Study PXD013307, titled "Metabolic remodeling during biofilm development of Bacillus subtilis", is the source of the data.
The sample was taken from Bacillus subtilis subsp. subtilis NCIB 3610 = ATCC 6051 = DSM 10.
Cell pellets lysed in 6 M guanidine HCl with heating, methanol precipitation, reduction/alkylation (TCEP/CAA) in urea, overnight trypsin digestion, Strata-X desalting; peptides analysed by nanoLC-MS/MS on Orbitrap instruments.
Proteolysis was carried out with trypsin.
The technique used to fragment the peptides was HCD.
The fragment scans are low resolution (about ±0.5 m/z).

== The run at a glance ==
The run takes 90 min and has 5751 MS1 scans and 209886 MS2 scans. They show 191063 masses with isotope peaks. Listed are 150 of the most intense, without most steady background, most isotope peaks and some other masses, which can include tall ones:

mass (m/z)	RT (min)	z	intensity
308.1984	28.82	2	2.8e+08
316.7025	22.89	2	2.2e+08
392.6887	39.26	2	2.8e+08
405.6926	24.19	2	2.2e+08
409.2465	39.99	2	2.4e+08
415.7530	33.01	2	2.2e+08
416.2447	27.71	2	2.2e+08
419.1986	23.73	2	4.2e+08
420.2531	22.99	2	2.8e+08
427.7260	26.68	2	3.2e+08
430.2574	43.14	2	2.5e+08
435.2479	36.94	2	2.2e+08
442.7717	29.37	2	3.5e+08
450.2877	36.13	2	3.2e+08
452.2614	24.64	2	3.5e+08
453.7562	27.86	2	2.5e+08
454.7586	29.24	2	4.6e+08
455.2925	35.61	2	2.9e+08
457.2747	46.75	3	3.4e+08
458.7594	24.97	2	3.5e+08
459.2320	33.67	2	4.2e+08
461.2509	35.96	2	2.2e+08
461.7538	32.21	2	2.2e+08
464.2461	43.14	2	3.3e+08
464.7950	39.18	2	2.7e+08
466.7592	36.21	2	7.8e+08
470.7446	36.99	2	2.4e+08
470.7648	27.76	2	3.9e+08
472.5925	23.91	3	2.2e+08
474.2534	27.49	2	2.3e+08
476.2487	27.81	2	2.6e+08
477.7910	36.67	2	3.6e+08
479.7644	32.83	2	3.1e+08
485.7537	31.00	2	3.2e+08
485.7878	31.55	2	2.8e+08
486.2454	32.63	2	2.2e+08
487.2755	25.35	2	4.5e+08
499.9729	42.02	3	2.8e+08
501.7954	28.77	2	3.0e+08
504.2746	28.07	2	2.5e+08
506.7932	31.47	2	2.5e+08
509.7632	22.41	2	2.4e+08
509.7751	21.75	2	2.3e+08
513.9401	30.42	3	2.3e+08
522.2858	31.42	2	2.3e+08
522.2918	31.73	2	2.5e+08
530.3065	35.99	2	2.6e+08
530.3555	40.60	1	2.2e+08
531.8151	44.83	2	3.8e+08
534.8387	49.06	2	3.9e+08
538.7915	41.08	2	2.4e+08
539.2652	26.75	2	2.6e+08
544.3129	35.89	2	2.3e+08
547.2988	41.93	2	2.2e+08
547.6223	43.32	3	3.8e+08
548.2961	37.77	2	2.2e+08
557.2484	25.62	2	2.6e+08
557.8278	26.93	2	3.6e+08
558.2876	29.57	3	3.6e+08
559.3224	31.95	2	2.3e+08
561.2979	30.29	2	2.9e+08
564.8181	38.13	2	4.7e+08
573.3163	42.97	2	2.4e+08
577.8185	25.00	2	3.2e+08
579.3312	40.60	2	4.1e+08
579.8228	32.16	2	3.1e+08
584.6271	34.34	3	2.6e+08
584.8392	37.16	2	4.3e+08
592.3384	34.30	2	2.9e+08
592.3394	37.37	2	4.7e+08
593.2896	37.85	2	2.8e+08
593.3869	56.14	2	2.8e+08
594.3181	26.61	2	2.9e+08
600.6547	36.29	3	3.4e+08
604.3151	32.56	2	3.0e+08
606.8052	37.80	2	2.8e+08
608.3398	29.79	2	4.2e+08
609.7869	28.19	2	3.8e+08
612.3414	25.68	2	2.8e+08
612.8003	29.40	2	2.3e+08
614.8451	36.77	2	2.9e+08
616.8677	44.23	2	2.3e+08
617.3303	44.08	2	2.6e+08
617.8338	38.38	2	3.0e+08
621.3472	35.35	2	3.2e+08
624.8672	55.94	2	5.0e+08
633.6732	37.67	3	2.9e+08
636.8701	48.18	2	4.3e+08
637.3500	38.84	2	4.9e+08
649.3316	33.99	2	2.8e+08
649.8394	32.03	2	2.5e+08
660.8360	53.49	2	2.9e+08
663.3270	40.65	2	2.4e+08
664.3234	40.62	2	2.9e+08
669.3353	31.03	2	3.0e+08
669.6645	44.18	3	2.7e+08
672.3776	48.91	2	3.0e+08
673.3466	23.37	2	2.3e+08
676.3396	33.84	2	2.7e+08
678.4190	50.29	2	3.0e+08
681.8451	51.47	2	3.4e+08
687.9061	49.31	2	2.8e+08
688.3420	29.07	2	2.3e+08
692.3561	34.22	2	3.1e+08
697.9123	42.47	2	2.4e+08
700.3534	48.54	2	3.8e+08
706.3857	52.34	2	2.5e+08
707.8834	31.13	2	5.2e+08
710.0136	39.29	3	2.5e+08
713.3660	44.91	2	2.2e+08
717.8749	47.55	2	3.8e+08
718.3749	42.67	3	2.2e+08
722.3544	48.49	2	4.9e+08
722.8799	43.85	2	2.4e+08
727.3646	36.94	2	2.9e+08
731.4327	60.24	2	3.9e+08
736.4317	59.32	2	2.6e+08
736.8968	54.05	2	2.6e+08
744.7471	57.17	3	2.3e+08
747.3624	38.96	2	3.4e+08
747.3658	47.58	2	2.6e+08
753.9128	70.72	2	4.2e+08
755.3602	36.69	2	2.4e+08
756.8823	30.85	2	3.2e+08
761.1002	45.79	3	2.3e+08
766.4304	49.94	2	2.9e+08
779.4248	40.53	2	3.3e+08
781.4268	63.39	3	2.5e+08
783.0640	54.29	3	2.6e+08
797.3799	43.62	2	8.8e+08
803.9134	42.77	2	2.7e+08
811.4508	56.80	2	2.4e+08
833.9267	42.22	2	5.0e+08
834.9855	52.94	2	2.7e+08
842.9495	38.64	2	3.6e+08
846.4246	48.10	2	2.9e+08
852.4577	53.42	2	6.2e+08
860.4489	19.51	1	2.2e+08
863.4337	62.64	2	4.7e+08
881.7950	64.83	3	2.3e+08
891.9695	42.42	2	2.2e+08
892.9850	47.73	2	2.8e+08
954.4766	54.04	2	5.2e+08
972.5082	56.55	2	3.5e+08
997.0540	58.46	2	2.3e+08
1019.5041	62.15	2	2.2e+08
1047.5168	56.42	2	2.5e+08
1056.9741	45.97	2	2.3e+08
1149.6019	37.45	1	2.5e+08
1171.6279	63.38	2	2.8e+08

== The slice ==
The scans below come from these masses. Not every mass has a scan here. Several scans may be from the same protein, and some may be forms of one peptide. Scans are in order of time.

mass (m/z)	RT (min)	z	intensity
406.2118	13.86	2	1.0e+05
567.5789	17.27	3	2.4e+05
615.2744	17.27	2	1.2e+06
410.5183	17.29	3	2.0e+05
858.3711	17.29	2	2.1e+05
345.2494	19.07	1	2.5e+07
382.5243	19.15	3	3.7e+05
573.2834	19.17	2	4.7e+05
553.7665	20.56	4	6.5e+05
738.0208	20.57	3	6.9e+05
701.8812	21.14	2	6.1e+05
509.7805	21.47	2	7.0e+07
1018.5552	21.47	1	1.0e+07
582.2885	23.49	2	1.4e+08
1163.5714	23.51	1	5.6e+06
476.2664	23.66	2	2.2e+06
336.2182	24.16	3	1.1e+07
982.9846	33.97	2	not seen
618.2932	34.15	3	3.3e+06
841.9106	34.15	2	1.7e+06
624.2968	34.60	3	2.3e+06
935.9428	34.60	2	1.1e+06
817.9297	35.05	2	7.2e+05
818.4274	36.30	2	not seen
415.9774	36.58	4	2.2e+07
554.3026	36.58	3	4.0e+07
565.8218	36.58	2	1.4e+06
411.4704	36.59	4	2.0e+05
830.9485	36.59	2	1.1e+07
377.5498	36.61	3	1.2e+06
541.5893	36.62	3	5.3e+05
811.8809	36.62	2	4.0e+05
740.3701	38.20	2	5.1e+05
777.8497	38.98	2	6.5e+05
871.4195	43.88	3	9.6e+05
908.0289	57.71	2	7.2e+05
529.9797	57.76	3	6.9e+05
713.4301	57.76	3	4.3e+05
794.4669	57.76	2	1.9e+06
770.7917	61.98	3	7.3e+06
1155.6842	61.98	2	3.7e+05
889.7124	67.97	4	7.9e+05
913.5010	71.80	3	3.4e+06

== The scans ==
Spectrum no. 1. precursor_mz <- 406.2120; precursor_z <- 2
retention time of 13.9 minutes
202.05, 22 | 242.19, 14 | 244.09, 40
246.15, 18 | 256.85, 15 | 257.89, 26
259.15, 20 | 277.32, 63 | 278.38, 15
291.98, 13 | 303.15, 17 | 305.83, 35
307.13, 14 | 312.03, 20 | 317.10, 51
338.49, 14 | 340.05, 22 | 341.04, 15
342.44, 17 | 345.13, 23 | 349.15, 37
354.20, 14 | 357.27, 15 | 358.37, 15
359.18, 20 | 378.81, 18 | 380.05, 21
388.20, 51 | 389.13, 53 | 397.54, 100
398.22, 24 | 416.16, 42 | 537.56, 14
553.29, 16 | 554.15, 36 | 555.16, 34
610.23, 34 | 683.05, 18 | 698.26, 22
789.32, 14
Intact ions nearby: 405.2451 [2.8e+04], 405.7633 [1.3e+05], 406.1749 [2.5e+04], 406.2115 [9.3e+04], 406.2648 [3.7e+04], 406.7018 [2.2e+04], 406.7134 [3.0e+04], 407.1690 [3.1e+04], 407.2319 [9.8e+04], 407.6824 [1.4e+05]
What each peak is: y2 246.15 | y3 317.10 | y4 416.16 | y5 553.29 | y5²⁺ 277.32 | y6 610.23 | y6²⁺ 305.83 | y7²⁺ 349.15 | b2 202.05 | b3 259.15 | prec-H2O²⁺ 397.54
Potential peptides: {"NSGHVAAR": 0.99}
Protein: Uncharacterized glycosyltransferase YwdF (ywdF, P39614)

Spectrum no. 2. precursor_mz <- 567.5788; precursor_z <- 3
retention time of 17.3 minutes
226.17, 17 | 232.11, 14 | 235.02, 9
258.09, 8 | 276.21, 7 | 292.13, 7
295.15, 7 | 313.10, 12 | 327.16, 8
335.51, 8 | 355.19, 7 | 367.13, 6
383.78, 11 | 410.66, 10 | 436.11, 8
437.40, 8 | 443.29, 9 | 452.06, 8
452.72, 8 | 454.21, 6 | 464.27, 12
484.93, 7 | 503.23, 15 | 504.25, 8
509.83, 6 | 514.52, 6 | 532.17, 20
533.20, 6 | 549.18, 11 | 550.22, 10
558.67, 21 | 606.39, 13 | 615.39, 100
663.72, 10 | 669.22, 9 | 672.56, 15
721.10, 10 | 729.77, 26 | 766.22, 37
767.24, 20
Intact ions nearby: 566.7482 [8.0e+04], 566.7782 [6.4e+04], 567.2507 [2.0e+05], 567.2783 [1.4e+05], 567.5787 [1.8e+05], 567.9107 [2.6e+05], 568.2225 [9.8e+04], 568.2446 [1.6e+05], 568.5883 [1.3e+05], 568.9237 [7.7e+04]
What each peak is: nothing assigned
Potential peptides: no confident match

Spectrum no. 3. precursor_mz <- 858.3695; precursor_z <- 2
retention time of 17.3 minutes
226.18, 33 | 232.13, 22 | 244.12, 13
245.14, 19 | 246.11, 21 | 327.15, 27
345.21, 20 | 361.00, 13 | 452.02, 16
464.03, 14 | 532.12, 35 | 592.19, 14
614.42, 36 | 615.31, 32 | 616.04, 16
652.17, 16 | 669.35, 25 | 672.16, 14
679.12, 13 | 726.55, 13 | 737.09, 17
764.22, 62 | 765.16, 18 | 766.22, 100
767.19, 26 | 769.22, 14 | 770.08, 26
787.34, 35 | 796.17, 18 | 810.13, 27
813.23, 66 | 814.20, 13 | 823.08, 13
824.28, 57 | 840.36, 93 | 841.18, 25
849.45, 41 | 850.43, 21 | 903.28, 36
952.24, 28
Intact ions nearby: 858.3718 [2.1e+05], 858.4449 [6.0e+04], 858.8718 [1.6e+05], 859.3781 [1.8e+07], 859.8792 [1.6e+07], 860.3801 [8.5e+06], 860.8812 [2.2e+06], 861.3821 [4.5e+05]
What each peak is: y2 232.13 | y3 361.00 | y6 532.12 | y7 669.35 | y8 766.22 | y9 903.28 | y13²⁺ 672.16 | b3 226.18 | b8 813.23 | y7-NH3 652.17 | b8-NH3 796.17 | a4 345.21 | prec-H2O²⁺ 849.45 | y8 M+1 767.19 | b8 M+1 814.20
Potential peptides: {"GS[-18.0106]VM[+15.9949]NPNDHPHGGGEGR": 0.40, "GSVM[+15.9949]NPND[-18.0106]HPHGGGEGR": 0.40, "something unlisted": 0.20}
Localization is not certain.
Protein: Large ribosomal subunit protein uL2 (rplB, P42919), if the peptide is right

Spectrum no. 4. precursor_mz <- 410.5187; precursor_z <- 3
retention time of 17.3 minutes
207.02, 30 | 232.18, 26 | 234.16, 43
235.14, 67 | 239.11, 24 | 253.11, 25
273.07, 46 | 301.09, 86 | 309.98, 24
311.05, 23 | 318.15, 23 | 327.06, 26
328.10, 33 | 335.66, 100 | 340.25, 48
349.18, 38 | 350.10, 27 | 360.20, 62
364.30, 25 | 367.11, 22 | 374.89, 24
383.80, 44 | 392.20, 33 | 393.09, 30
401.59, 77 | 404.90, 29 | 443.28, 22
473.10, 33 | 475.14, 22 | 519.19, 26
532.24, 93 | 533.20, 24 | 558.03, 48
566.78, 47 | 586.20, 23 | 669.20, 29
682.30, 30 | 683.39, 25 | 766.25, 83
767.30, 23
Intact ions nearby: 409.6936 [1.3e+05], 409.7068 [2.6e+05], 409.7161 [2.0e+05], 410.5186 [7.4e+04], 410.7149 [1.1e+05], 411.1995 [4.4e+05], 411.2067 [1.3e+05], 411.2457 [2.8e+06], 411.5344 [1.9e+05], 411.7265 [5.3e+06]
What each peak is: y2 232.18 | y5 475.14 | y6 532.24 | y7 669.20 | y8 766.25 | y8²⁺ 383.80 | y10³⁺ 340.25 | y11²⁺ 566.78 | b3 327.06 | y9-H2O²⁺ 443.28 | b3-NH3 309.98 | b11-H2O²⁺ 519.19 | y8 M+1 767.30
Potential peptides: {"PNDHPHGGGEGR": 0.99}
Protein: Large ribosomal subunit protein uL2 (rplB, P42919)

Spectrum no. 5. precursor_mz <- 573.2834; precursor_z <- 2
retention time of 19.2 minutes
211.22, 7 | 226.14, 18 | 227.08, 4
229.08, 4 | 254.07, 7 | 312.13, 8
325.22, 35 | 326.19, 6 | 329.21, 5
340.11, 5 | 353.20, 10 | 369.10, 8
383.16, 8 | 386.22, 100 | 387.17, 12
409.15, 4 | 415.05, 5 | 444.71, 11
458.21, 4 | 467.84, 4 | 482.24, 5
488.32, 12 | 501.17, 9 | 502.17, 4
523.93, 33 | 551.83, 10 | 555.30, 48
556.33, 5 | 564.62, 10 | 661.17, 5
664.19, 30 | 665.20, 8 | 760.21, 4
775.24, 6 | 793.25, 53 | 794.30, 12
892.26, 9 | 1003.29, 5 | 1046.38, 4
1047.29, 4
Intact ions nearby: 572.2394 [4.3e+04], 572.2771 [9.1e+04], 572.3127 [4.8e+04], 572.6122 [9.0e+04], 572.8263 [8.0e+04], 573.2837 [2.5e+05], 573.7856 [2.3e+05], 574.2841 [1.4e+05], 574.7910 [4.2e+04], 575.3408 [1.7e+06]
What each peak is: y3 386.22 | y4 501.17 | y5 664.19 | y6 793.25 | y7 892.26 | y8²⁺ 488.32 | y9 1046.38 | y9²⁺ 523.93 | b3 254.07 | b4 353.20 | b5 482.24 | b7 760.21 | y3-NH3 369.10 | y6-H2O 775.24 | a3 226.14 | a4 325.22 | y3 M+1 387.17 | y4 M+1 502.17 | y5 M+1 665.20 | y6 M+1 794.30
Potential peptides: {"VAT[-18.0106]VEYDPNR": 0.90}
Protein: Large ribosomal subunit protein uL2 (rplB, P42919)

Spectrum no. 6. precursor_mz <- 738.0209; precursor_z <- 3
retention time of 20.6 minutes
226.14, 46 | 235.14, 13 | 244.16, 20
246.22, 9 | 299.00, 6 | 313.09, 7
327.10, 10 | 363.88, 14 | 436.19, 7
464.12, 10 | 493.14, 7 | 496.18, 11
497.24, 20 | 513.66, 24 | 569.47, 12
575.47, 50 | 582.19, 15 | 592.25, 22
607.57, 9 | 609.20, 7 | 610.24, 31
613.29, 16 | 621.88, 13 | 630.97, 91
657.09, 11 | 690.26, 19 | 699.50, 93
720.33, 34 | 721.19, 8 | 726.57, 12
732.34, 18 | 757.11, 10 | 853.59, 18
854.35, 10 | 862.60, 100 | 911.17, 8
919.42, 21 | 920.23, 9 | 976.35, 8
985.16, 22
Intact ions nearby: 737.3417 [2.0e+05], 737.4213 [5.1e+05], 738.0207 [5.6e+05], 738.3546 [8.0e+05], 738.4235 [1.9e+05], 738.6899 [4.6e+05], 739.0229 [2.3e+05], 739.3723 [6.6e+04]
What each peak is: y7 726.57 | y7²⁺ 363.88 | y13²⁺ 630.97 | y14²⁺ 699.50 | y15²⁺ 757.11 | y17²⁺ 862.60 | y17³⁺ 575.47 | y18²⁺ 919.42 | y19²⁺ 985.16 | y19³⁺ 657.09 | b3 244.16 | y17-H2O²⁺ 853.59 | b3-H2O 226.14 | y5 or y11²⁺ 513.66 | prec-H2O³⁺ 732.34
Potential peptides: {"GSVMNPNDHPHGGGEGRAPIGR": 0.90}
Protein: Large ribosomal subunit protein uL2 (rplB, P42919)

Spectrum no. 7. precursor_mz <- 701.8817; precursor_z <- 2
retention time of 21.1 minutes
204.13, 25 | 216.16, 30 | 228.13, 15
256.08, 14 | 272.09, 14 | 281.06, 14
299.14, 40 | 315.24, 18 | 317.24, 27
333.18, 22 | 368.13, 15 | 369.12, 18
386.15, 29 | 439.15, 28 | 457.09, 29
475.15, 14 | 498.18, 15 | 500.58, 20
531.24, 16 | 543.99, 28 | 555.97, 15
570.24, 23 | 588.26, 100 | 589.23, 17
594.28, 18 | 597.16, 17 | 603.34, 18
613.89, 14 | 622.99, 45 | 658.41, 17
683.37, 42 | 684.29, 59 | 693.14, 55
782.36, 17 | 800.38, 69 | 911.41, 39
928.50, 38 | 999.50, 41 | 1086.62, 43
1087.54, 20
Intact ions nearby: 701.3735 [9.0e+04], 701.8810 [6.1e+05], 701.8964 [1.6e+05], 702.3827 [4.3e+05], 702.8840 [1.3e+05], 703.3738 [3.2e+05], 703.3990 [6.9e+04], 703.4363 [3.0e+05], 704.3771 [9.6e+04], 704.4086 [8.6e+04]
What each peak is: y2 204.13 | y3 333.18 | y4 531.24 | y5 588.26 | y7 800.38 | y8 928.50 | y9 999.50 | y9²⁺ 500.58 | y10 1086.62 | y10²⁺ 543.99 | y11²⁺ 594.28 | y12²⁺ 622.99 | y13²⁺ 658.41 | b3 216.16 | b4 317.24 | b6 475.15 | b7 603.34 | y3-H2O 315.24 | y5-H2O 570.24 | b4-H2O 299.14 | b5-H2O 386.15 | b6-H2O 457.09 | b8-H2O 684.29 | prec-H2O²⁺ 693.14 | y5 M+1 589.23 | y10 M+1 1087.54
Potential peptides: {"SAGTSAQVLGK[+70.0419]EGK": 0.85, "something unlisted": 0.15}
Protein: Large ribosomal subunit protein uL2 (rplB, P42919)

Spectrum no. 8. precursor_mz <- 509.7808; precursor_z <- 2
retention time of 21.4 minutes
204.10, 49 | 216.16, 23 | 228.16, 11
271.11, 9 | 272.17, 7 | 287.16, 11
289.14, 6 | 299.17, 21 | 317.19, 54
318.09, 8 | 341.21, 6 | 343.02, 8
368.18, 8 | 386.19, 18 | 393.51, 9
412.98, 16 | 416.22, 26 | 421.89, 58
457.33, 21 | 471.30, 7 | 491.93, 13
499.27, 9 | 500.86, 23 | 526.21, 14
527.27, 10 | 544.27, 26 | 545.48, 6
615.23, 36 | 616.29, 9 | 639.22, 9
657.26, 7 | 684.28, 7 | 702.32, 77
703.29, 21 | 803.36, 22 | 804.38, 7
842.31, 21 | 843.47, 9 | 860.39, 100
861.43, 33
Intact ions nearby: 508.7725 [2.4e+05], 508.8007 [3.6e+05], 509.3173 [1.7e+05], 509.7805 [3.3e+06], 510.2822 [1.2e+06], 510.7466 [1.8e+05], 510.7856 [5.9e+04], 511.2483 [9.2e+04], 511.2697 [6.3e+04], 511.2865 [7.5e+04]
Against scan 7, the neutral mass is about 384.20 Da lighter. The peaks in common include that scan's b3 and y2. Moved by the same mass: scan 7's y7 to 416.22 (y4 here), y8 to 544.27 (y5 here), y9 to 615.23 (y6 here), y10 to 702.32 (y7 here).
What each peak is: y2 204.10 | y3 317.19 | y4 416.22 | y5 544.27 | y6 615.23 | y7 702.32 | y8 803.36 | y9 860.39 | b3 216.16 | y3-H2O 299.17 | b5-H2O 386.19 | a4 289.14 | prec-H2O²⁺ 500.86 | y6 M+1 616.29 | y7 M+1 703.29 | y8 M+1 804.38 | y9 M+1 861.43
Potential peptides: {"SAGTSAQVLGK": 0.99}
Protein: Large ribosomal subunit protein uL2 (rplB, P42919)

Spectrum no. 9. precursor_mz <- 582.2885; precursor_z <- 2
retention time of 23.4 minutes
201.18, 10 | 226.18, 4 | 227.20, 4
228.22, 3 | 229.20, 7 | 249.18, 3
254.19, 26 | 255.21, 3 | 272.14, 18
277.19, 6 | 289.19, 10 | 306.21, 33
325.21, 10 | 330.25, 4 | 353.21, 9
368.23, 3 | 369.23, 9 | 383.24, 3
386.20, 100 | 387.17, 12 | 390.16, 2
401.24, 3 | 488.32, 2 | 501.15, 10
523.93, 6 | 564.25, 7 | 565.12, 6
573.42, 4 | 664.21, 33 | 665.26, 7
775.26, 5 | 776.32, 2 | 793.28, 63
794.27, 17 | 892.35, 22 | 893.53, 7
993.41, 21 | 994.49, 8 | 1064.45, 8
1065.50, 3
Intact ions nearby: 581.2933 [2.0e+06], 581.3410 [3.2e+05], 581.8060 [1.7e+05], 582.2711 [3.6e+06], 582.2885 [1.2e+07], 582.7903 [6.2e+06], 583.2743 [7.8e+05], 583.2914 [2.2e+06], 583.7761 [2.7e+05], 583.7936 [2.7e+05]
Relative to scan 5, the neutral mass is about 18.01 Da heavier. Shared peaks include that scan's y3, y4, y5, y6 and y7. Moved by the same mass: scan 5's b3 to 272.14, y9 to 1064.45.
What each peak is: y2 289.19 | y3 386.20 | y4 501.15 | y5 664.21 | y6 793.28 | y7 892.35 | y8 993.41 | y9 1064.45 | b3 272.14 | y3-H2O 368.23 | y3-NH3 369.23 | y6-H2O 775.26 | y8-H2O²⁺ 488.32 | b3-H2O 254.19 | b4-H2O 353.21 | prec-H2O²⁺ 573.42 | y3 M+1 387.17 | y5 M+1 665.26 | y6 M+1 794.27 | y7 M+1 893.53 | y8 M+1 994.49 | y9 M+1 1065.50
Potential peptides: {"VATVEYDPNR": 0.99}
Protein: Large ribosomal subunit protein uL2 (rplB, P42919)

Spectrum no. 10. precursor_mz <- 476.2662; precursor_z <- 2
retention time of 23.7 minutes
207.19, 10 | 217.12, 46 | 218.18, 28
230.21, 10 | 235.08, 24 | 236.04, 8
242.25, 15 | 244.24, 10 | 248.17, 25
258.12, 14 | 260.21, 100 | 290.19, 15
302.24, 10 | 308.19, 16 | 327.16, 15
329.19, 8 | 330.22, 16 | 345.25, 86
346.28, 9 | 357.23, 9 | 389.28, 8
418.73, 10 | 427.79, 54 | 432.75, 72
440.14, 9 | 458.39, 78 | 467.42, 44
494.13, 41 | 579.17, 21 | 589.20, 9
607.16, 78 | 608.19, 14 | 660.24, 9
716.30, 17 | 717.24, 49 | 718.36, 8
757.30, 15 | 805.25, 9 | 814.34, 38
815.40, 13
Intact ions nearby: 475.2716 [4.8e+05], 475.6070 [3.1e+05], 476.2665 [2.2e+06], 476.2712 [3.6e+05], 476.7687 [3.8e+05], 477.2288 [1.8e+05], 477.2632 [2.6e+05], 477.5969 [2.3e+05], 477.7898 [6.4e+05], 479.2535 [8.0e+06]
What each peak is: y2 248.17 | y3 345.25 | y4 458.39 | y7 757.30 | y8 814.34 | b3 308.19 | b5 494.13 | b6 607.16 | b8 805.25 | y3-H2O 327.16 | b3-H2O 290.19 | b6-H2O 589.20 | prec-H2O²⁺ 467.42 | b6 M+1 608.19 | y8 M+1 815.40
Potential peptides: {"HGLGELPTK": 0.99}
Protein: Uncharacterized glycosyltransferase YwdF (ywdF, P39614)

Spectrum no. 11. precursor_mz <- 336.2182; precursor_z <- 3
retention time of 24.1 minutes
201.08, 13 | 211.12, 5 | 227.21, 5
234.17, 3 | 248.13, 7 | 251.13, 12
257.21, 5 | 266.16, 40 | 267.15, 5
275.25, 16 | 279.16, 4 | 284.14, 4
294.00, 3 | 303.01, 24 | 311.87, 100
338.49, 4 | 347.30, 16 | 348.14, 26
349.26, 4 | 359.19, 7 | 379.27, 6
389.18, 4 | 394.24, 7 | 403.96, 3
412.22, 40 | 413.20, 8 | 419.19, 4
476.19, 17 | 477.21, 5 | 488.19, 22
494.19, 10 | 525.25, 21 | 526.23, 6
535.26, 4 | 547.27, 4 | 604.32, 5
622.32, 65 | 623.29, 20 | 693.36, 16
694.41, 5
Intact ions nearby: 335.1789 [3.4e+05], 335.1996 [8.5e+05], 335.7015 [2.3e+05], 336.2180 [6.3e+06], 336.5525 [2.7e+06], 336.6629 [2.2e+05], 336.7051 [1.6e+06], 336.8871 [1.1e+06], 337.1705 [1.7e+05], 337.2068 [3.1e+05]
What each peak is: y2 275.25 | y3 412.22 | y4 525.25 | y5 622.32 | y5²⁺ 311.87 | y6 693.36 | y6²⁺ 347.30 | y7²⁺ 403.96 | b2 201.08 | y3-H2O 394.24 | y3 M+1 413.20 | y4 M+1 526.23 | y5 M+1 623.29 | y6 M+1 694.41
Potential peptides: {"SLLAPLHKK": 0.99}
Protein: Large ribosomal subunit protein uL2 (rplB, P42919)

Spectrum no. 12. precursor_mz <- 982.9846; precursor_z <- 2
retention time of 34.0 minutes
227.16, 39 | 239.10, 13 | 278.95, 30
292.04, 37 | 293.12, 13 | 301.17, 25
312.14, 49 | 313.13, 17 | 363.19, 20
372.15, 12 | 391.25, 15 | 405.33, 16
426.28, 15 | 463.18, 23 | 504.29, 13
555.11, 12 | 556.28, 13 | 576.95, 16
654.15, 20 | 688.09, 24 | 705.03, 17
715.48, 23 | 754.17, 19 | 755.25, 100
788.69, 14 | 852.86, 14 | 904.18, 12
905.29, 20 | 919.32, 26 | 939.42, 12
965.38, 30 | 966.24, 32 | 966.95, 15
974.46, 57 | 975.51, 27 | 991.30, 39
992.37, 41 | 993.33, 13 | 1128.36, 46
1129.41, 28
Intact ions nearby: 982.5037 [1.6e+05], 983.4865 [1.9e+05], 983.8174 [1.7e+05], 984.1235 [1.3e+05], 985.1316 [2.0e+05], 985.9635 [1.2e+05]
What each peak is: y2 312.14 | y4 555.11 | y5 654.15 | y7 904.18 | y8 991.30 | y9 1128.36 | b2 227.16 | b3-H2O 372.15 | y9 M+1 1129.41
Potential peptides: {"LLYQAFTHSSYVNEHR": 0.99}
Protein: Ribonuclease 3 (rnc, P51833)

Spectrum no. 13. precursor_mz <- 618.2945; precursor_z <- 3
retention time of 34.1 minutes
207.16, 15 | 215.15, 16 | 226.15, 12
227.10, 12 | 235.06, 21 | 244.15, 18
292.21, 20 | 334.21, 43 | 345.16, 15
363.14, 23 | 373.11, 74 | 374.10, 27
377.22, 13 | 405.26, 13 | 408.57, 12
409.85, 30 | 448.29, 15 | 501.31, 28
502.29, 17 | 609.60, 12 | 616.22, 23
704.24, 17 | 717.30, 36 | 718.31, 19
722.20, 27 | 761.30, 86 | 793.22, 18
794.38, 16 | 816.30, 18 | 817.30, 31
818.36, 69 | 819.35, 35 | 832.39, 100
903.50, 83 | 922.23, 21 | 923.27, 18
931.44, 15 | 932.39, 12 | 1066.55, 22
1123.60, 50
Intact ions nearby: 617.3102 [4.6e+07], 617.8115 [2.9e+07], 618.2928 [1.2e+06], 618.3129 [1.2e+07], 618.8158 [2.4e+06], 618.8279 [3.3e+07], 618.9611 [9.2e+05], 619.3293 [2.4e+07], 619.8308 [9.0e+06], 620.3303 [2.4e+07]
What each peak is: y4 501.31 | y5 616.22 | y6 717.30 | y7 818.36 | y7²⁺ 409.85 | y8 931.44 | b7 722.20 | b8 793.22 | b9 922.23 | b7-H2O 704.24 | y3 or b4 373.11 | y6 M+1 718.31 | y7 M+1 819.35
Potential peptides: {"GMT[-18.0106]TSDFAEITTDKPEK": 0.20, "GMTT[-18.0106]SDFAEITTDKPEK": 0.20, "GMTTS[-18.0106]DFAEITTDKPEK": 0.20, "GMTTSD[-18.0106]FAEITTDKPEK": 0.20, "something unlisted": 0.20}
Localization is not certain.
Protein: Large ribosomal subunit protein uL2 (rplB, P42919), if the peptide is right

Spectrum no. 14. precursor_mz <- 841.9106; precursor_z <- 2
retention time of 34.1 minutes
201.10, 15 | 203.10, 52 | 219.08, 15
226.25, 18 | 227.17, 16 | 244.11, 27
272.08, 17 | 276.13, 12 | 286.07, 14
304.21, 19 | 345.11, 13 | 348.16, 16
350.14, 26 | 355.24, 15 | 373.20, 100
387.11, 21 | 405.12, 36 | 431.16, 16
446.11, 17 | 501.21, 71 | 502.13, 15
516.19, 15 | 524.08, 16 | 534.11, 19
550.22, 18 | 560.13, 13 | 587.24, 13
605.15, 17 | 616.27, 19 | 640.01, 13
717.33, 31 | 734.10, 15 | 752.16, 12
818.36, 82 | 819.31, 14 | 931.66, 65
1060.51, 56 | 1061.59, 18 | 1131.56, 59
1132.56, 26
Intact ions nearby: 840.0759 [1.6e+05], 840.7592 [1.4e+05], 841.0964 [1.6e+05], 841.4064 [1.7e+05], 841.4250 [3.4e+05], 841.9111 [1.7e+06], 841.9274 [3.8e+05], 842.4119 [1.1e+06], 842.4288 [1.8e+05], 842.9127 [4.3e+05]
What each peak is: y2 276.13 | y3 373.20 | y4 501.21 | y5 616.27 | y6 717.33 | y7 818.36 | y8 931.66 | y9 1060.51 | y10 1131.56 | y11²⁺ 640.01 | b2 203.10 | b4 405.12 | b7 752.16 | y3-H2O 355.24 | b3-H2O 272.08 | b4-H2O 387.11 | b5-H2O 534.11 | b6-H2O 605.15 | y4 M+1 502.13 | y7 M+1 819.31 | y9 M+1 1061.59 | y10 M+1 1132.56
Potential peptides: {"TTSDFAEITTDKPEK": 0.99}
Protein: Large ribosomal subunit protein uL2 (rplB, P42919)

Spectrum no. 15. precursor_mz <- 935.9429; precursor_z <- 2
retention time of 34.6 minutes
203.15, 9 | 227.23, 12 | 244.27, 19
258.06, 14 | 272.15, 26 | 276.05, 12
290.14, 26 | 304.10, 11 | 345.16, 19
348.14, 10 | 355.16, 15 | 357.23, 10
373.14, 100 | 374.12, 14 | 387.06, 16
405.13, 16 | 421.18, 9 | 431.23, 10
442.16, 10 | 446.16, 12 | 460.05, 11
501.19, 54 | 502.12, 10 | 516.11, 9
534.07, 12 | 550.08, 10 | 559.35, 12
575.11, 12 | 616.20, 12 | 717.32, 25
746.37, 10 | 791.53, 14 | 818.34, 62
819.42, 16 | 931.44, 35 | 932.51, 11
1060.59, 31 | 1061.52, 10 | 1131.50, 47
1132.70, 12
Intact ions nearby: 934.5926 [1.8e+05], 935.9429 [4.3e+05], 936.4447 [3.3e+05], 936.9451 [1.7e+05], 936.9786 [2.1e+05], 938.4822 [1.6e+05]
Relative to scan 14, this peptide measures about 188.06 Da heavier. Shared peaks include scan 14's y3, y4, y5, y6, y7, y8, y9 and y10.
What each peak is: y2 276.05 | y3 373.14 | y4 501.19 | y5 616.20 | y6 717.32 | y7 818.34 | y8 931.44 | y9 1060.59 | y10 1131.50 | y14²⁺ 791.53 | b3 290.14 | y2-H2O 258.06 | y3-H2O 355.16 | b3-H2O 272.15 | b5-H2O 460.05 | b6-H2O 575.11 | y3 M+1 374.12 | y4 M+1 502.12 | y7 M+1 819.42 | y8 M+1 932.51 | y9 M+1 1061.52
Potential peptides: {"GMTTSDFAEITTDKPEK": 0.99}
Protein: Large ribosomal subunit protein uL2 (rplB, P42919)

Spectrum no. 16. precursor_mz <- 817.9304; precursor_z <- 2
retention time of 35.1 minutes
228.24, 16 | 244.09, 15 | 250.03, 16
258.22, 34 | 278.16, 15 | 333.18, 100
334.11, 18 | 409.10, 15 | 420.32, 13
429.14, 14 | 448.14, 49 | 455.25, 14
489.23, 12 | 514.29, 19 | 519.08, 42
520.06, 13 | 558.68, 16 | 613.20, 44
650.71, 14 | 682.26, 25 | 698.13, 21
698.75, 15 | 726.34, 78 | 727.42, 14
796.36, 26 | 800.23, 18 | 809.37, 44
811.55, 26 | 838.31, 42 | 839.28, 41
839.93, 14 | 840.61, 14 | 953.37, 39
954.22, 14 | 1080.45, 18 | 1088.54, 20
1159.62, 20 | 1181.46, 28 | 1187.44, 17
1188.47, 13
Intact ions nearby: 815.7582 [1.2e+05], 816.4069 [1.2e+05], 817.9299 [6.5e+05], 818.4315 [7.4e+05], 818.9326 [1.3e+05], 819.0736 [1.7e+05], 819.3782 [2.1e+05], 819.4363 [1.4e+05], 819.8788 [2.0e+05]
What each peak is: y3 333.18 | y4 448.14 | y5 519.08 | y6 682.26 | y7 796.36 | y8²⁺ 455.25 | b2 244.09 | b4 429.14 | b6 613.20 | b7 726.34 | b8²⁺ 420.32 | b9 953.37 | b10²⁺ 558.68 | b11 1187.44 | a5 514.29 | a10 1088.54 | y5 M+1 520.06 | b7 M+1 727.42 | b9 M+1 954.22 | b11 M+1 1188.47
Potential peptides: {"RSANIALINYADGEK": 0.99}
Protein: Large ribosomal subunit protein uL2 (rplB, P42919)

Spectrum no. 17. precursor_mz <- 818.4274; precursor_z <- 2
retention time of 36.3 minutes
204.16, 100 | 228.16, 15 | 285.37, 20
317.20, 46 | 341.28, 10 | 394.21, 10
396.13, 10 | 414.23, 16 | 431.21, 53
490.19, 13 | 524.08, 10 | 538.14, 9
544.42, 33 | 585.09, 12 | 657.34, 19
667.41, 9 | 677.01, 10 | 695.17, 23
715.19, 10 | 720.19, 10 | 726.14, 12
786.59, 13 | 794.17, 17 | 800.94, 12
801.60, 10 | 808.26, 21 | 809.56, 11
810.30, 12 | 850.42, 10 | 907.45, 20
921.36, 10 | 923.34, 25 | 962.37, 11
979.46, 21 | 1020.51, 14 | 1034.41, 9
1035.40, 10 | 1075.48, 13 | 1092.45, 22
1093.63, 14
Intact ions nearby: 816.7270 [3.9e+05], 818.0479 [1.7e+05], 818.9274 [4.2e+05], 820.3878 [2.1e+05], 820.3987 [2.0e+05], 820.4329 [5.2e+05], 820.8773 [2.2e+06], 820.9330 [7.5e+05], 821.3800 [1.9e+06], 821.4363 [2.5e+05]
What each peak is: y2 204.16 | y3 317.20 | y4 431.21 | y5 544.42 | y6 657.34 | y7 786.59 | y8 923.34 | y13²⁺ 726.14 | b3 285.37 | b6 585.09 | b8 850.42 | b9 979.46 | b10 1092.45 | y4-NH3 414.23 | b7-H2O 695.17 | b9-NH3 962.37 | b10-NH3 1075.48 | prec-H2O²⁺ 809.56 | b10 M+1 1093.63
Potential peptides: {"GQVGNEQHELINIGK": 0.99}
Protein: Large ribosomal subunit protein uL2 (rplB, P42919)

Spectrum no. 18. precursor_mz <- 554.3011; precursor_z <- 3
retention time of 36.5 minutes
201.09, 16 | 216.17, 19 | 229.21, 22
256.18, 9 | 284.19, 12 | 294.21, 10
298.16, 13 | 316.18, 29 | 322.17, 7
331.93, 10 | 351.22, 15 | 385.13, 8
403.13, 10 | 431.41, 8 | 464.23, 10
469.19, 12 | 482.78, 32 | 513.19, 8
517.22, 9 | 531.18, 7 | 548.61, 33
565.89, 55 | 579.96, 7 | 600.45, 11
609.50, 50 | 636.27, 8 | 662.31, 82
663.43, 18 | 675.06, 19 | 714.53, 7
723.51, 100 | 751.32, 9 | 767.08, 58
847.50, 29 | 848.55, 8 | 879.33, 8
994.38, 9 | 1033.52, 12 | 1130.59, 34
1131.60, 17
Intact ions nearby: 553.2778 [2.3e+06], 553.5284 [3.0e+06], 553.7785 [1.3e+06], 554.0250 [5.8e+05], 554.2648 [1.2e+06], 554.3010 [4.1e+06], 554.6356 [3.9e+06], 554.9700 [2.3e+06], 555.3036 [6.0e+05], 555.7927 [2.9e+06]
What each peak is: y2 294.21 | y3 351.22 | y4 464.23 | y6 662.31 | y6²⁺ 331.93 | y8 847.50 | y9 1033.52 | y9²⁺ 517.22 | y10 1130.59 | y10²⁺ 565.89 | y11²⁺ 609.50 | y12²⁺ 675.06 | y13²⁺ 723.51 | y13³⁺ 482.78 | y14²⁺ 767.08 | b2 216.17 | b5 531.18 | y11-H2O²⁺ 600.45 | y13-H2O²⁺ 714.53 | b5-H2O 513.19 | y6 M+1 663.43 | y8 M+1 848.55 | y10 M+1 1131.60
Potential peptides: {"KSPMSPWGKPTLGFK": 0.99}
Protein: Large ribosomal subunit protein uL2 (rplB, P42919)

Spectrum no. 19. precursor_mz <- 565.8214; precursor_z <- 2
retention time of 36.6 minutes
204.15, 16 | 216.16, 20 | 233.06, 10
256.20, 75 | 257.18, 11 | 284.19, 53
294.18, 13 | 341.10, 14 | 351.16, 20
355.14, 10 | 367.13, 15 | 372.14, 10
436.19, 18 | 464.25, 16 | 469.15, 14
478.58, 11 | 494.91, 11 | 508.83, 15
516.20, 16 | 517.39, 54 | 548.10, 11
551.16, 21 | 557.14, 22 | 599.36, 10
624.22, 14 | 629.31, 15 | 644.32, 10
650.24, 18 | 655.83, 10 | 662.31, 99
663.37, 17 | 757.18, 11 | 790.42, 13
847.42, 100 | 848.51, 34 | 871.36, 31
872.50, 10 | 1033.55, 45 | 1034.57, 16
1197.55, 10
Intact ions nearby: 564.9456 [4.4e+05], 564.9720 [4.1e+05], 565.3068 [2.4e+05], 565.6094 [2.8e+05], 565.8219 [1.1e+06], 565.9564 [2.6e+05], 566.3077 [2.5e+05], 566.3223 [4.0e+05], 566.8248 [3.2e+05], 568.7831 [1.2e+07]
Relative to scan 18, this peptide measures about 530.25 Da lighter. The two peak together, so the shorter may have broken off the longer in the ion source. Shared peaks include scan 18's y2, y3, y4, y6, y8, y9 and y9²⁺.
What each peak is: y2 294.18 | y3 351.16 | y4 464.25 | y6 662.31 | y7 790.42 | y8 847.42 | y9 1033.55 | y9²⁺ 517.39 | b2 284.19 | b3 341.10 | b4 469.15 | y6-H2O 644.32 | b6-NH3 650.24 | a2 256.20 | y6 M+1 663.37 | y8 M+1 848.51 | y9 M+1 1034.57
Potential peptides: {"PWGKPTLGFK": 0.99}
Protein: Large ribosomal subunit protein uL2 (rplB, P42919)

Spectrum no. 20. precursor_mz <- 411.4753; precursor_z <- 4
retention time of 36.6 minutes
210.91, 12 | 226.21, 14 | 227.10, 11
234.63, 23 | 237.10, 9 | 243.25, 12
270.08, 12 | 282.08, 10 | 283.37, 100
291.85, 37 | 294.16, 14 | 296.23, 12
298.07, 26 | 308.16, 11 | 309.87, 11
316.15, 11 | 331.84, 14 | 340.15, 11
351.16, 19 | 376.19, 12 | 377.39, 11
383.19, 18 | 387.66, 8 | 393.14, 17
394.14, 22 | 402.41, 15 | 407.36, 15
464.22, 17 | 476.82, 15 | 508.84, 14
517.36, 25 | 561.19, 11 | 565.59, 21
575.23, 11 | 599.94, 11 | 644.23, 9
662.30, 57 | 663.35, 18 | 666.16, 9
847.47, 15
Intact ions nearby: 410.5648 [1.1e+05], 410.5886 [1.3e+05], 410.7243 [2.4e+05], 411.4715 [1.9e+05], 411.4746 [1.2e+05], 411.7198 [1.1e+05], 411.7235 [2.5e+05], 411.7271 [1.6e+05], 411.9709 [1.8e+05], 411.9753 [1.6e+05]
Relative to scan 18, the neutral mass is about 18.01 Da lighter. The peaks in common include that scan's y2, y3, y4, y6, y6²⁺, y8 and y9²⁺.
What each peak is: y2 294.16 | y3 351.16 | y4 464.22 | y6 662.30 | y6²⁺ 331.84 | y8 847.47 | y9²⁺ 517.36 | y8³⁺ or y5²⁺ 283.37 | y6 M+1 663.35
Potential peptides: {"KSPMS[-18.0106]PWGKPTLGFK": 0.65, "KS[-18.0106]PMSPWGKPTLGFK": 0.20, "something unlisted": 0.15}
Localization is not certain.
Protein: Large ribosomal subunit protein uL2 (rplB, P42919)

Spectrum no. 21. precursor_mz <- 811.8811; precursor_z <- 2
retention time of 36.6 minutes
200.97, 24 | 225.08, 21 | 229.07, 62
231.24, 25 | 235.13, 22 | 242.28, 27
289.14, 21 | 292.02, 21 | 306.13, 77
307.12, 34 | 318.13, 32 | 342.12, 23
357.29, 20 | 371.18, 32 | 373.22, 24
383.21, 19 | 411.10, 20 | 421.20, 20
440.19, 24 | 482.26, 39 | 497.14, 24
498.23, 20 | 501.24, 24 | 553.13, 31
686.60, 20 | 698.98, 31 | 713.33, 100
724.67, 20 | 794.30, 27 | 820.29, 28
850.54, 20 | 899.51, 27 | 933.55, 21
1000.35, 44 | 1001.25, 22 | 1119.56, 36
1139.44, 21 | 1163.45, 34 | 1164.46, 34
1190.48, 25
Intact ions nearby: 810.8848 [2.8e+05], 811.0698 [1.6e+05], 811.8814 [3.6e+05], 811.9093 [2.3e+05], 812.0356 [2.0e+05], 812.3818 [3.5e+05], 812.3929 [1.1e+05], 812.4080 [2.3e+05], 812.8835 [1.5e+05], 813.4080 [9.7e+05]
What each peak is: y2 306.13 | y3 421.20 | y5 713.33 | y7 899.51 | y8 1000.35 | y9 1163.45 | b2 242.28 | y2-NH3 289.14 | b2-NH3 225.08 | b3-H2O 371.18 | y8 M+1 1001.25
Potential peptides: {"KLFAYTADYEDMR": 0.99}
Protein: Uncharacterized glycosyltransferase YwdF (ywdF, P39614)

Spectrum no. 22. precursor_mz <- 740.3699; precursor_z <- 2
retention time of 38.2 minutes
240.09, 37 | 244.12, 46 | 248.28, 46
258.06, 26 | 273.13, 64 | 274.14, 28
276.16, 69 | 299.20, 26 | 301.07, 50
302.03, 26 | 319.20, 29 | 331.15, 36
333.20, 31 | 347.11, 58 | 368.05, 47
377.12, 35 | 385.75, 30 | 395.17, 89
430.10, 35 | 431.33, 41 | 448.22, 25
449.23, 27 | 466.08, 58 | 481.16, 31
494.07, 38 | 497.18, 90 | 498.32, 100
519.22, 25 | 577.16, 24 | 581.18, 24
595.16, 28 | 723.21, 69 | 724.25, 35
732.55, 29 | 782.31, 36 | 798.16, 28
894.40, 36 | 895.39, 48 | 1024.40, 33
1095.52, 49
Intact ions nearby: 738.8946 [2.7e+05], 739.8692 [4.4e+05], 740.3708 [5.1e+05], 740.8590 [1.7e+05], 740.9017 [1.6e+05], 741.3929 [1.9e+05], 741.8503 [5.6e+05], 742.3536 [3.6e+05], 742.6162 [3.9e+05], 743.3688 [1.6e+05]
What each peak is: y2 276.16 | y3 333.20 | y4 448.22 | y5 519.22 | y2-H2O 258.06
Potential peptides: {"SAN[+0.9840]IALINYADGEK": 0.50, "SANIALIN[+0.9840]YADGEK": 0.40, "something unlisted": 0.10}
Localization is not certain.
Protein: Large ribosomal subunit protein uL2 (rplB, P42919)

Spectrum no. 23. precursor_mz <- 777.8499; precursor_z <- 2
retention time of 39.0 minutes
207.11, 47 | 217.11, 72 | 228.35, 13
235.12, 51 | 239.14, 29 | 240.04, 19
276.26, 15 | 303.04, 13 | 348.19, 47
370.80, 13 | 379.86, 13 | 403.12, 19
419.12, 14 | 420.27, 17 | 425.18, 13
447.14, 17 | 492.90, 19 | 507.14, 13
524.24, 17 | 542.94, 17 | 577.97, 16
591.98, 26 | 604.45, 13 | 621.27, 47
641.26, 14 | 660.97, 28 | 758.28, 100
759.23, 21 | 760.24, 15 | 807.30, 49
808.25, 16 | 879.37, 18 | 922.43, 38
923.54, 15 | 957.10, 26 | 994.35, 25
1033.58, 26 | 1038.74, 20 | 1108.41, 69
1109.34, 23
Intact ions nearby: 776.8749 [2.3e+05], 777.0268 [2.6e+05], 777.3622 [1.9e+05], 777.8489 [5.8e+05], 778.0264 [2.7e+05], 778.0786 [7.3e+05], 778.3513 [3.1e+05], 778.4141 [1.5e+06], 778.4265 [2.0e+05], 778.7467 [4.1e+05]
What each peak is: y3 425.18 | y4 524.24 | y5 621.27 | y7 807.30 | y8 922.43 | y9 1108.41 | b2 217.11 | b3 348.19 | b4 447.14 | y4-NH3 507.14 | a4 419.12 | y7 M+1 808.25 | y8 M+1 923.54 | y9 M+1 1109.34
Potential peptides: {"SEMVWDGEPVYSR": 0.99}
Protein: Uncharacterized glycosyltransferase YwdF (ywdF, P39614)

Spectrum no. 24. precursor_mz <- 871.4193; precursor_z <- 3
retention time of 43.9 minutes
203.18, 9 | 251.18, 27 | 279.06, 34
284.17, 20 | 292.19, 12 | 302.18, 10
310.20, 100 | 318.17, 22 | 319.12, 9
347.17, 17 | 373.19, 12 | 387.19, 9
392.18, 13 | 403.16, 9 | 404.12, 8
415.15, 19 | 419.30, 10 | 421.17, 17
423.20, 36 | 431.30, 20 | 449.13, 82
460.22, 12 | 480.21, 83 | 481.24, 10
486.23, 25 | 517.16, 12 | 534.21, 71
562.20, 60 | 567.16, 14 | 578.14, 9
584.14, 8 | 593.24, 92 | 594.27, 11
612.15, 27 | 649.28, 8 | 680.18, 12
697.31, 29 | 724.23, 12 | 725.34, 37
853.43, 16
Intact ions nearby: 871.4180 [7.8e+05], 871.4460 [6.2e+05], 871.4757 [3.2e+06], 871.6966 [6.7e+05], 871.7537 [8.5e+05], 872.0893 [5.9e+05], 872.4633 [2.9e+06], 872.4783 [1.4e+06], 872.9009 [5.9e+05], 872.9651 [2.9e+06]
What each peak is: nothing assigned
Potential peptides: none found

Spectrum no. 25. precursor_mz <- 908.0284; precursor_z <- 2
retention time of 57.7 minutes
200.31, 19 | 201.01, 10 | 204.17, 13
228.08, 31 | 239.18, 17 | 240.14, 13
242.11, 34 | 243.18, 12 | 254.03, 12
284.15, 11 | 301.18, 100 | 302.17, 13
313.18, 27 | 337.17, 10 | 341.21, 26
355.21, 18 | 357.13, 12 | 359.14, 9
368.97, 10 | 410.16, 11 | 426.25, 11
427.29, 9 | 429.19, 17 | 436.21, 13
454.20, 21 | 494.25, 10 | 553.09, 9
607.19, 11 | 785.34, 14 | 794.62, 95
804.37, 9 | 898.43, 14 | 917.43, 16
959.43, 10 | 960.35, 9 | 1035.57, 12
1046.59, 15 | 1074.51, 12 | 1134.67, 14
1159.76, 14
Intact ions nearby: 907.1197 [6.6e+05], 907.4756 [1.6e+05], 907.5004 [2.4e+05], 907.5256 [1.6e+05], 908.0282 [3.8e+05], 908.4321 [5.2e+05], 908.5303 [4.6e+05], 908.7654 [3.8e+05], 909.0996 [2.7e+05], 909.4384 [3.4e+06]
What each peak is: y2 204.17 | y3 301.18 | y4 429.19 | y8 898.43 | y9 1035.57 | y10 1134.67 | y15²⁺ 794.62 | b2 228.08 | b9 917.43 | y3-NH3 284.15
Potential peptides: {"NIPVGTVVHNIELKPGK": 0.90}
Protein: Large ribosomal subunit protein uL2 (rplB, P42919)

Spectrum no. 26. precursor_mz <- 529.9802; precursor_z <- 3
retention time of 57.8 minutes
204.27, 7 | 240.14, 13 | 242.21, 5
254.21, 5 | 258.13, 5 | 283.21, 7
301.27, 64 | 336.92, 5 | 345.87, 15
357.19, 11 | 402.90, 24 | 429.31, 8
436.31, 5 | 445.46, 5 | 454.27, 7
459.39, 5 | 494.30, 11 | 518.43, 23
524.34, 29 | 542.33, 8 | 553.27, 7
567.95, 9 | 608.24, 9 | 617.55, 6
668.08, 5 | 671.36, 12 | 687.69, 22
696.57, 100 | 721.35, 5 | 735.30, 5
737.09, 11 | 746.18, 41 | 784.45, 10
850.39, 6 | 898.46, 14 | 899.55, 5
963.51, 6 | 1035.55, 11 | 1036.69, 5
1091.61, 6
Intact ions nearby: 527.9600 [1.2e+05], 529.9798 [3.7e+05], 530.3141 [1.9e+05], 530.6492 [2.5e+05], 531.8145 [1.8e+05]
Relative to scan 25, this peptide measures about 227.12 Da lighter. Recurring here: that scan's y3, y4, y8 and y9.
What each peak is: y3 301.27 | y4 429.31 | y5 542.33 | y6 671.36 | y7 784.45 | y8 898.46 | y9 1035.55 | y9²⁺ 518.43 | y10²⁺ 567.95 | y11²⁺ 617.55 | y12²⁺ 668.08 | y13²⁺ 696.57 | y14²⁺ 746.18 | b3 254.21 | b5 454.27 | b6 553.27 | b7²⁺ 345.87 | b8²⁺ 402.90 | b9²⁺ 459.39 | b14²⁺ 721.35 | y3-H2O 283.21 | y11-H2O²⁺ 608.24 | y14-H2O²⁺ 737.09 | b5-H2O 436.31 | y9 M+1 1036.69
Potential peptides: {"PVGTVVHNIELKPGK": 0.99}
Protein: Large ribosomal subunit protein uL2 (rplB, P42919)

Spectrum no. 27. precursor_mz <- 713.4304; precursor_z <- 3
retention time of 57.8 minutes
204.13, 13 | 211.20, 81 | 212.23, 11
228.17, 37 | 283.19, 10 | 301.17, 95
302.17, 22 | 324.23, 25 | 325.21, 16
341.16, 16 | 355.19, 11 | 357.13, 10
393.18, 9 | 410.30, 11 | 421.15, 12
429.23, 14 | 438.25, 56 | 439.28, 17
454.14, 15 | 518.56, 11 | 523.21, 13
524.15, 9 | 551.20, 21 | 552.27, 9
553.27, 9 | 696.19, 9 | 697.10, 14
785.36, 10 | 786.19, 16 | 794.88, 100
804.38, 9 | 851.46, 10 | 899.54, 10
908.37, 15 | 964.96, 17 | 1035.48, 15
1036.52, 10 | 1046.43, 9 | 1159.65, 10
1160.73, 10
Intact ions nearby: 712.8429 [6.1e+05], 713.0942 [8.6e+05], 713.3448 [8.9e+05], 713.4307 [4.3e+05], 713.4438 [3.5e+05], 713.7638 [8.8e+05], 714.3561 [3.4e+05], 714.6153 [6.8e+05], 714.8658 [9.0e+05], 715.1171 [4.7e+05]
Relative to scan 25, the neutral mass is about 323.23 Da heavier. The peaks in common include scan 25's y2, y3, y4, y9 and y15²⁺. Shifted by that mass: scan 25's b2 to 551.20 (b5 here).
What each peak is: y2 204.13 | y3 301.17 | y4 429.23 | y9 1035.48 | y9²⁺ 518.56 | y15²⁺ 794.88 | y16²⁺ 851.46 | y17²⁺ 908.37 | y18²⁺ 964.96 | b2 211.20 | b3 324.23 | b4 438.25 | b5 551.20 | b8 804.38 | y3-H2O 283.19 | b4-NH3 421.15 | a4 410.30 | b4 M+1 439.28 | b5 M+1 552.27 | y9 M+1 1036.52
Potential peptides: {"PLINIPVGTVVHNIELKPGK": 0.99}
Protein: Large ribosomal subunit protein uL2 (rplB, P42919)

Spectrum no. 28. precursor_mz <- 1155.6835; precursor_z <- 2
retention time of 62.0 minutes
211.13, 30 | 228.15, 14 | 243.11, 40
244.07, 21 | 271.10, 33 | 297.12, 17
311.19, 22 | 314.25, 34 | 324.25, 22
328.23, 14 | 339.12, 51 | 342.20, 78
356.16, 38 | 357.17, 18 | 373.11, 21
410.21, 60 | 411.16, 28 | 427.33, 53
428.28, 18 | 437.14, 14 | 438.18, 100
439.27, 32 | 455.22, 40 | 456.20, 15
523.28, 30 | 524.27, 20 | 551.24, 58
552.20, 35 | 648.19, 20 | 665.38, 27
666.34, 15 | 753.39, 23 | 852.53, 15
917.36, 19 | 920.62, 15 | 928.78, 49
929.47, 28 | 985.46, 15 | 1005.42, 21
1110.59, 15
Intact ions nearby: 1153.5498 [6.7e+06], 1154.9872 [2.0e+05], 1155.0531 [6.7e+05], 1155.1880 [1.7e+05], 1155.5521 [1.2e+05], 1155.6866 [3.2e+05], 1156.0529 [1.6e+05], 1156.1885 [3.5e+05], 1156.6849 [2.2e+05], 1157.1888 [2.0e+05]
What each peak is: y6 753.39 | y7 852.53 | y17²⁺ 928.78 | b3 271.10 | b4 342.20 | b5 455.22 | b7 665.38 | b4-H2O 324.25 | b5-H2O 437.14 | b5-NH3 438.18 | a3 243.11 | b5-NH3 M+1 439.27 | b5 M+1 456.20 | b7 M+1 666.34
Potential peptides: {"VGNALPLINIPVGTVVHNIELK": 0.90}
Protein: Large ribosomal subunit protein uL2 (rplB, P42919)

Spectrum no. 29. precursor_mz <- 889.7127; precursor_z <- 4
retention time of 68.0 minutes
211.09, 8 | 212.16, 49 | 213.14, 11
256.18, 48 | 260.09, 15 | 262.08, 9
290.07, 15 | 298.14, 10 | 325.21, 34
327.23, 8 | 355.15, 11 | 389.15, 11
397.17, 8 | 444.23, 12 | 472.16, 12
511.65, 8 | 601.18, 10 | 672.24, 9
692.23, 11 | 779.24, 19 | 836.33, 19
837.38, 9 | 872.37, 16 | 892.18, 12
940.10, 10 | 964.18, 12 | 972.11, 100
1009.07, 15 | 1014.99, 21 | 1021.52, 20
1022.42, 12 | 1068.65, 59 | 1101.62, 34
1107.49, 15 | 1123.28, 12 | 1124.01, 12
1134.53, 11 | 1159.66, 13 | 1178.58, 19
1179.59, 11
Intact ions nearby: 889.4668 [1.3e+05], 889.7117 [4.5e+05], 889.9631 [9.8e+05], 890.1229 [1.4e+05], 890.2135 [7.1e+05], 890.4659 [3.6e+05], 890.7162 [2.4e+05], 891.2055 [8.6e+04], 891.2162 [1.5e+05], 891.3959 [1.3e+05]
What each peak is: y7 779.24 | y8 836.33 | y10 1021.52 | y11 1134.53 | y21²⁺ 1123.28 | b3 256.18 | b4 355.15 | a4 327.23 | y8 M+1 837.38 | y10 M+1 1022.42
Potential peptides: {"AAIVC[+57.0215]EPSLVSLAHELSFGDLVLLGKGEEMTGGR": 0.90}
Protein: Ribonuclease 3 (rnc, P51833)

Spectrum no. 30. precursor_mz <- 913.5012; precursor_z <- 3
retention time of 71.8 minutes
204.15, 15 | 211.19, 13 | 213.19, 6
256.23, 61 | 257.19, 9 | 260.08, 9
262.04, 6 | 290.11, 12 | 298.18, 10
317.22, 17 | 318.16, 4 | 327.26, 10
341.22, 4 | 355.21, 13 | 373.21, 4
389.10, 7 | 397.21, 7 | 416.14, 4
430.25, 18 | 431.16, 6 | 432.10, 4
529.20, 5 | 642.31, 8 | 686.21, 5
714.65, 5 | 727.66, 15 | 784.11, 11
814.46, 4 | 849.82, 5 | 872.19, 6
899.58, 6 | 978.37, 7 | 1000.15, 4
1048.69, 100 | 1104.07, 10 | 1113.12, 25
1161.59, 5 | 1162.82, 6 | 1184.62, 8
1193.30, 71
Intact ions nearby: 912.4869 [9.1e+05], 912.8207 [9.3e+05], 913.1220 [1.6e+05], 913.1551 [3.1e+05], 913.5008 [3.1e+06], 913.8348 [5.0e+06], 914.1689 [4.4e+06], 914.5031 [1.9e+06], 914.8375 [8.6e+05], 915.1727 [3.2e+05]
Against scan 29, the neutral mass is about 817.34 Da lighter. The peaks in common include that scan's b3 and b4. Moved by the same mass, divided by the ion's charge: scan 29's y10 to 204.15 (y2 here), y11 to 317.22 (y3 here), y21²⁺ to 714.65 (y13²⁺ here).
What each peak is: y2 204.15 | y3 317.22 | y4 430.25 | y5 529.20 | y6 642.31 | y8 814.46 | y10 1048.69 | y11 1161.59 | y13²⁺ 714.65 | y17²⁺ 899.58 | b3 256.23 | b4 355.21 | a4 327.26 | y21-NH3²⁺ or y21-H2O²⁺ 1104.07 | y4 M+1 431.16
Potential peptides: {"AAIVC[+57.0215]EPSLVSLAHELSFGDLVLLGK": 0.99}
Protein: Ribonuclease 3 (rnc, P51833)

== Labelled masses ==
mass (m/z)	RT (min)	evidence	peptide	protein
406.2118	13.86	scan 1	NSGHVAAR	ywdF
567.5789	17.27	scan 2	unassigned	-
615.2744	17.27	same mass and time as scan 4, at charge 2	PNDHPHGGGEGR	rplB
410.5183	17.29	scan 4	PNDHPHGGGEGR	rplB
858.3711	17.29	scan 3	GS[-18.0106]VM[+15.9949]NPNDHPHGGGEGR (only a guess)	rplB, if the peptide is right
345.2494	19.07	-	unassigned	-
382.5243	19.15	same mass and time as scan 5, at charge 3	VAT[-18.0106]VEYDPNR	rplB
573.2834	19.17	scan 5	VAT[-18.0106]VEYDPNR	rplB
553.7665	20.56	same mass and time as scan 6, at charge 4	GSVMNPNDHPHGGGEGRAPIGR	rplB
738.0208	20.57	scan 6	GSVMNPNDHPHGGGEGRAPIGR	rplB
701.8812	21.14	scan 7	SAGTSAQVLGK[+70.0419]EGK	rplB
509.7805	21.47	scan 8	SAGTSAQVLGK	rplB
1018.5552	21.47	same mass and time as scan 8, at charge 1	SAGTSAQVLGK	rplB
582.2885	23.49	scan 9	VATVEYDPNR	rplB
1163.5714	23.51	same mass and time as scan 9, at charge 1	VATVEYDPNR	rplB
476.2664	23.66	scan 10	HGLGELPTK	ywdF
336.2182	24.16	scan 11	SLLAPLHKK	rplB
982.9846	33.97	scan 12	LLYQAFTHSSYVNEHR	rnc
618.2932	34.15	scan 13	GMT[-18.0106]TSDFAEITTDKPEK (only a guess)	rplB, if the peptide is right
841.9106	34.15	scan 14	TTSDFAEITTDKPEK	rplB
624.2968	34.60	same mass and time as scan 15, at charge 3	GMTTSDFAEITTDKPEK	rplB
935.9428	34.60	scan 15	GMTTSDFAEITTDKPEK	rplB
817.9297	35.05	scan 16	RSANIALINYADGEK	rplB
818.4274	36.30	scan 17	GQVGNEQHELINIGK	rplB
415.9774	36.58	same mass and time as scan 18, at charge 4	KSPMSPWGKPTLGFK	rplB
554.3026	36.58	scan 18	KSPMSPWGKPTLGFK	rplB
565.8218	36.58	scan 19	PWGKPTLGFK	rplB
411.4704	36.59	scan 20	KSPMS[-18.0106]PWGKPTLGFK (site uncertain)	rplB
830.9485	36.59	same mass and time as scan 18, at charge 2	KSPMSPWGKPTLGFK	rplB
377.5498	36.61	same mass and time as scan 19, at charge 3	PWGKPTLGFK	rplB
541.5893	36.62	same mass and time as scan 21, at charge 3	KLFAYTADYEDMR	ywdF
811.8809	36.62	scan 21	KLFAYTADYEDMR	ywdF
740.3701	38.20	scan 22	SAN[+0.9840]IALINYADGEK (site uncertain)	rplB
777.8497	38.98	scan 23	SEMVWDGEPVYSR	ywdF
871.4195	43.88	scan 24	unassigned	-
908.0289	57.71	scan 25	NIPVGTVVHNIELKPGK	rplB
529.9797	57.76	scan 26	PVGTVVHNIELKPGK	rplB
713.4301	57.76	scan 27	PLINIPVGTVVHNIELKPGK	rplB
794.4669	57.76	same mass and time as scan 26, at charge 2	PVGTVVHNIELKPGK	rplB
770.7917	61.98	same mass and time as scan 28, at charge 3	VGNALPLINIPVGTVVHNIELK	rplB
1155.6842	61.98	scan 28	VGNALPLINIPVGTVVHNIELK	rplB
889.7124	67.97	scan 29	AAIVC[+57.0215]EPSLVSLAHELSFGDLVLLGKGEEMTGGR	rnc
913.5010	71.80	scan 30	AAIVC[+57.0215]EPSLVSLAHELSFGDLVLLGK	rnc

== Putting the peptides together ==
- Scans 1, 10, 21 and 23: 4 peptides of Uncharacterized glycosyltransferase YwdF (ywdF, P39614). These scans cover residues 63-70, 131-143, 226-234 and 252-264 of its 268 residues.
- Scans 4, 5, 6, 7, 8, 9, 11, 14, 15, 16, 17, 18, 19, 20, 22, 25, 26, 27 and 28: 17 peptides of Large ribosomal subunit protein uL2 (rplB, P42919). These scans cover residues 15-40, 78-101, 126-150, 157-170, 193-207 and 222-258 of its 277 residues. Scans 3 and 13 may belong here too.
- Scans 12, 29 and 30: 3 peptides of Ribonuclease 3 (rnc, P51833). These scans cover residues 36-51 and 94-127 of its 249 residues.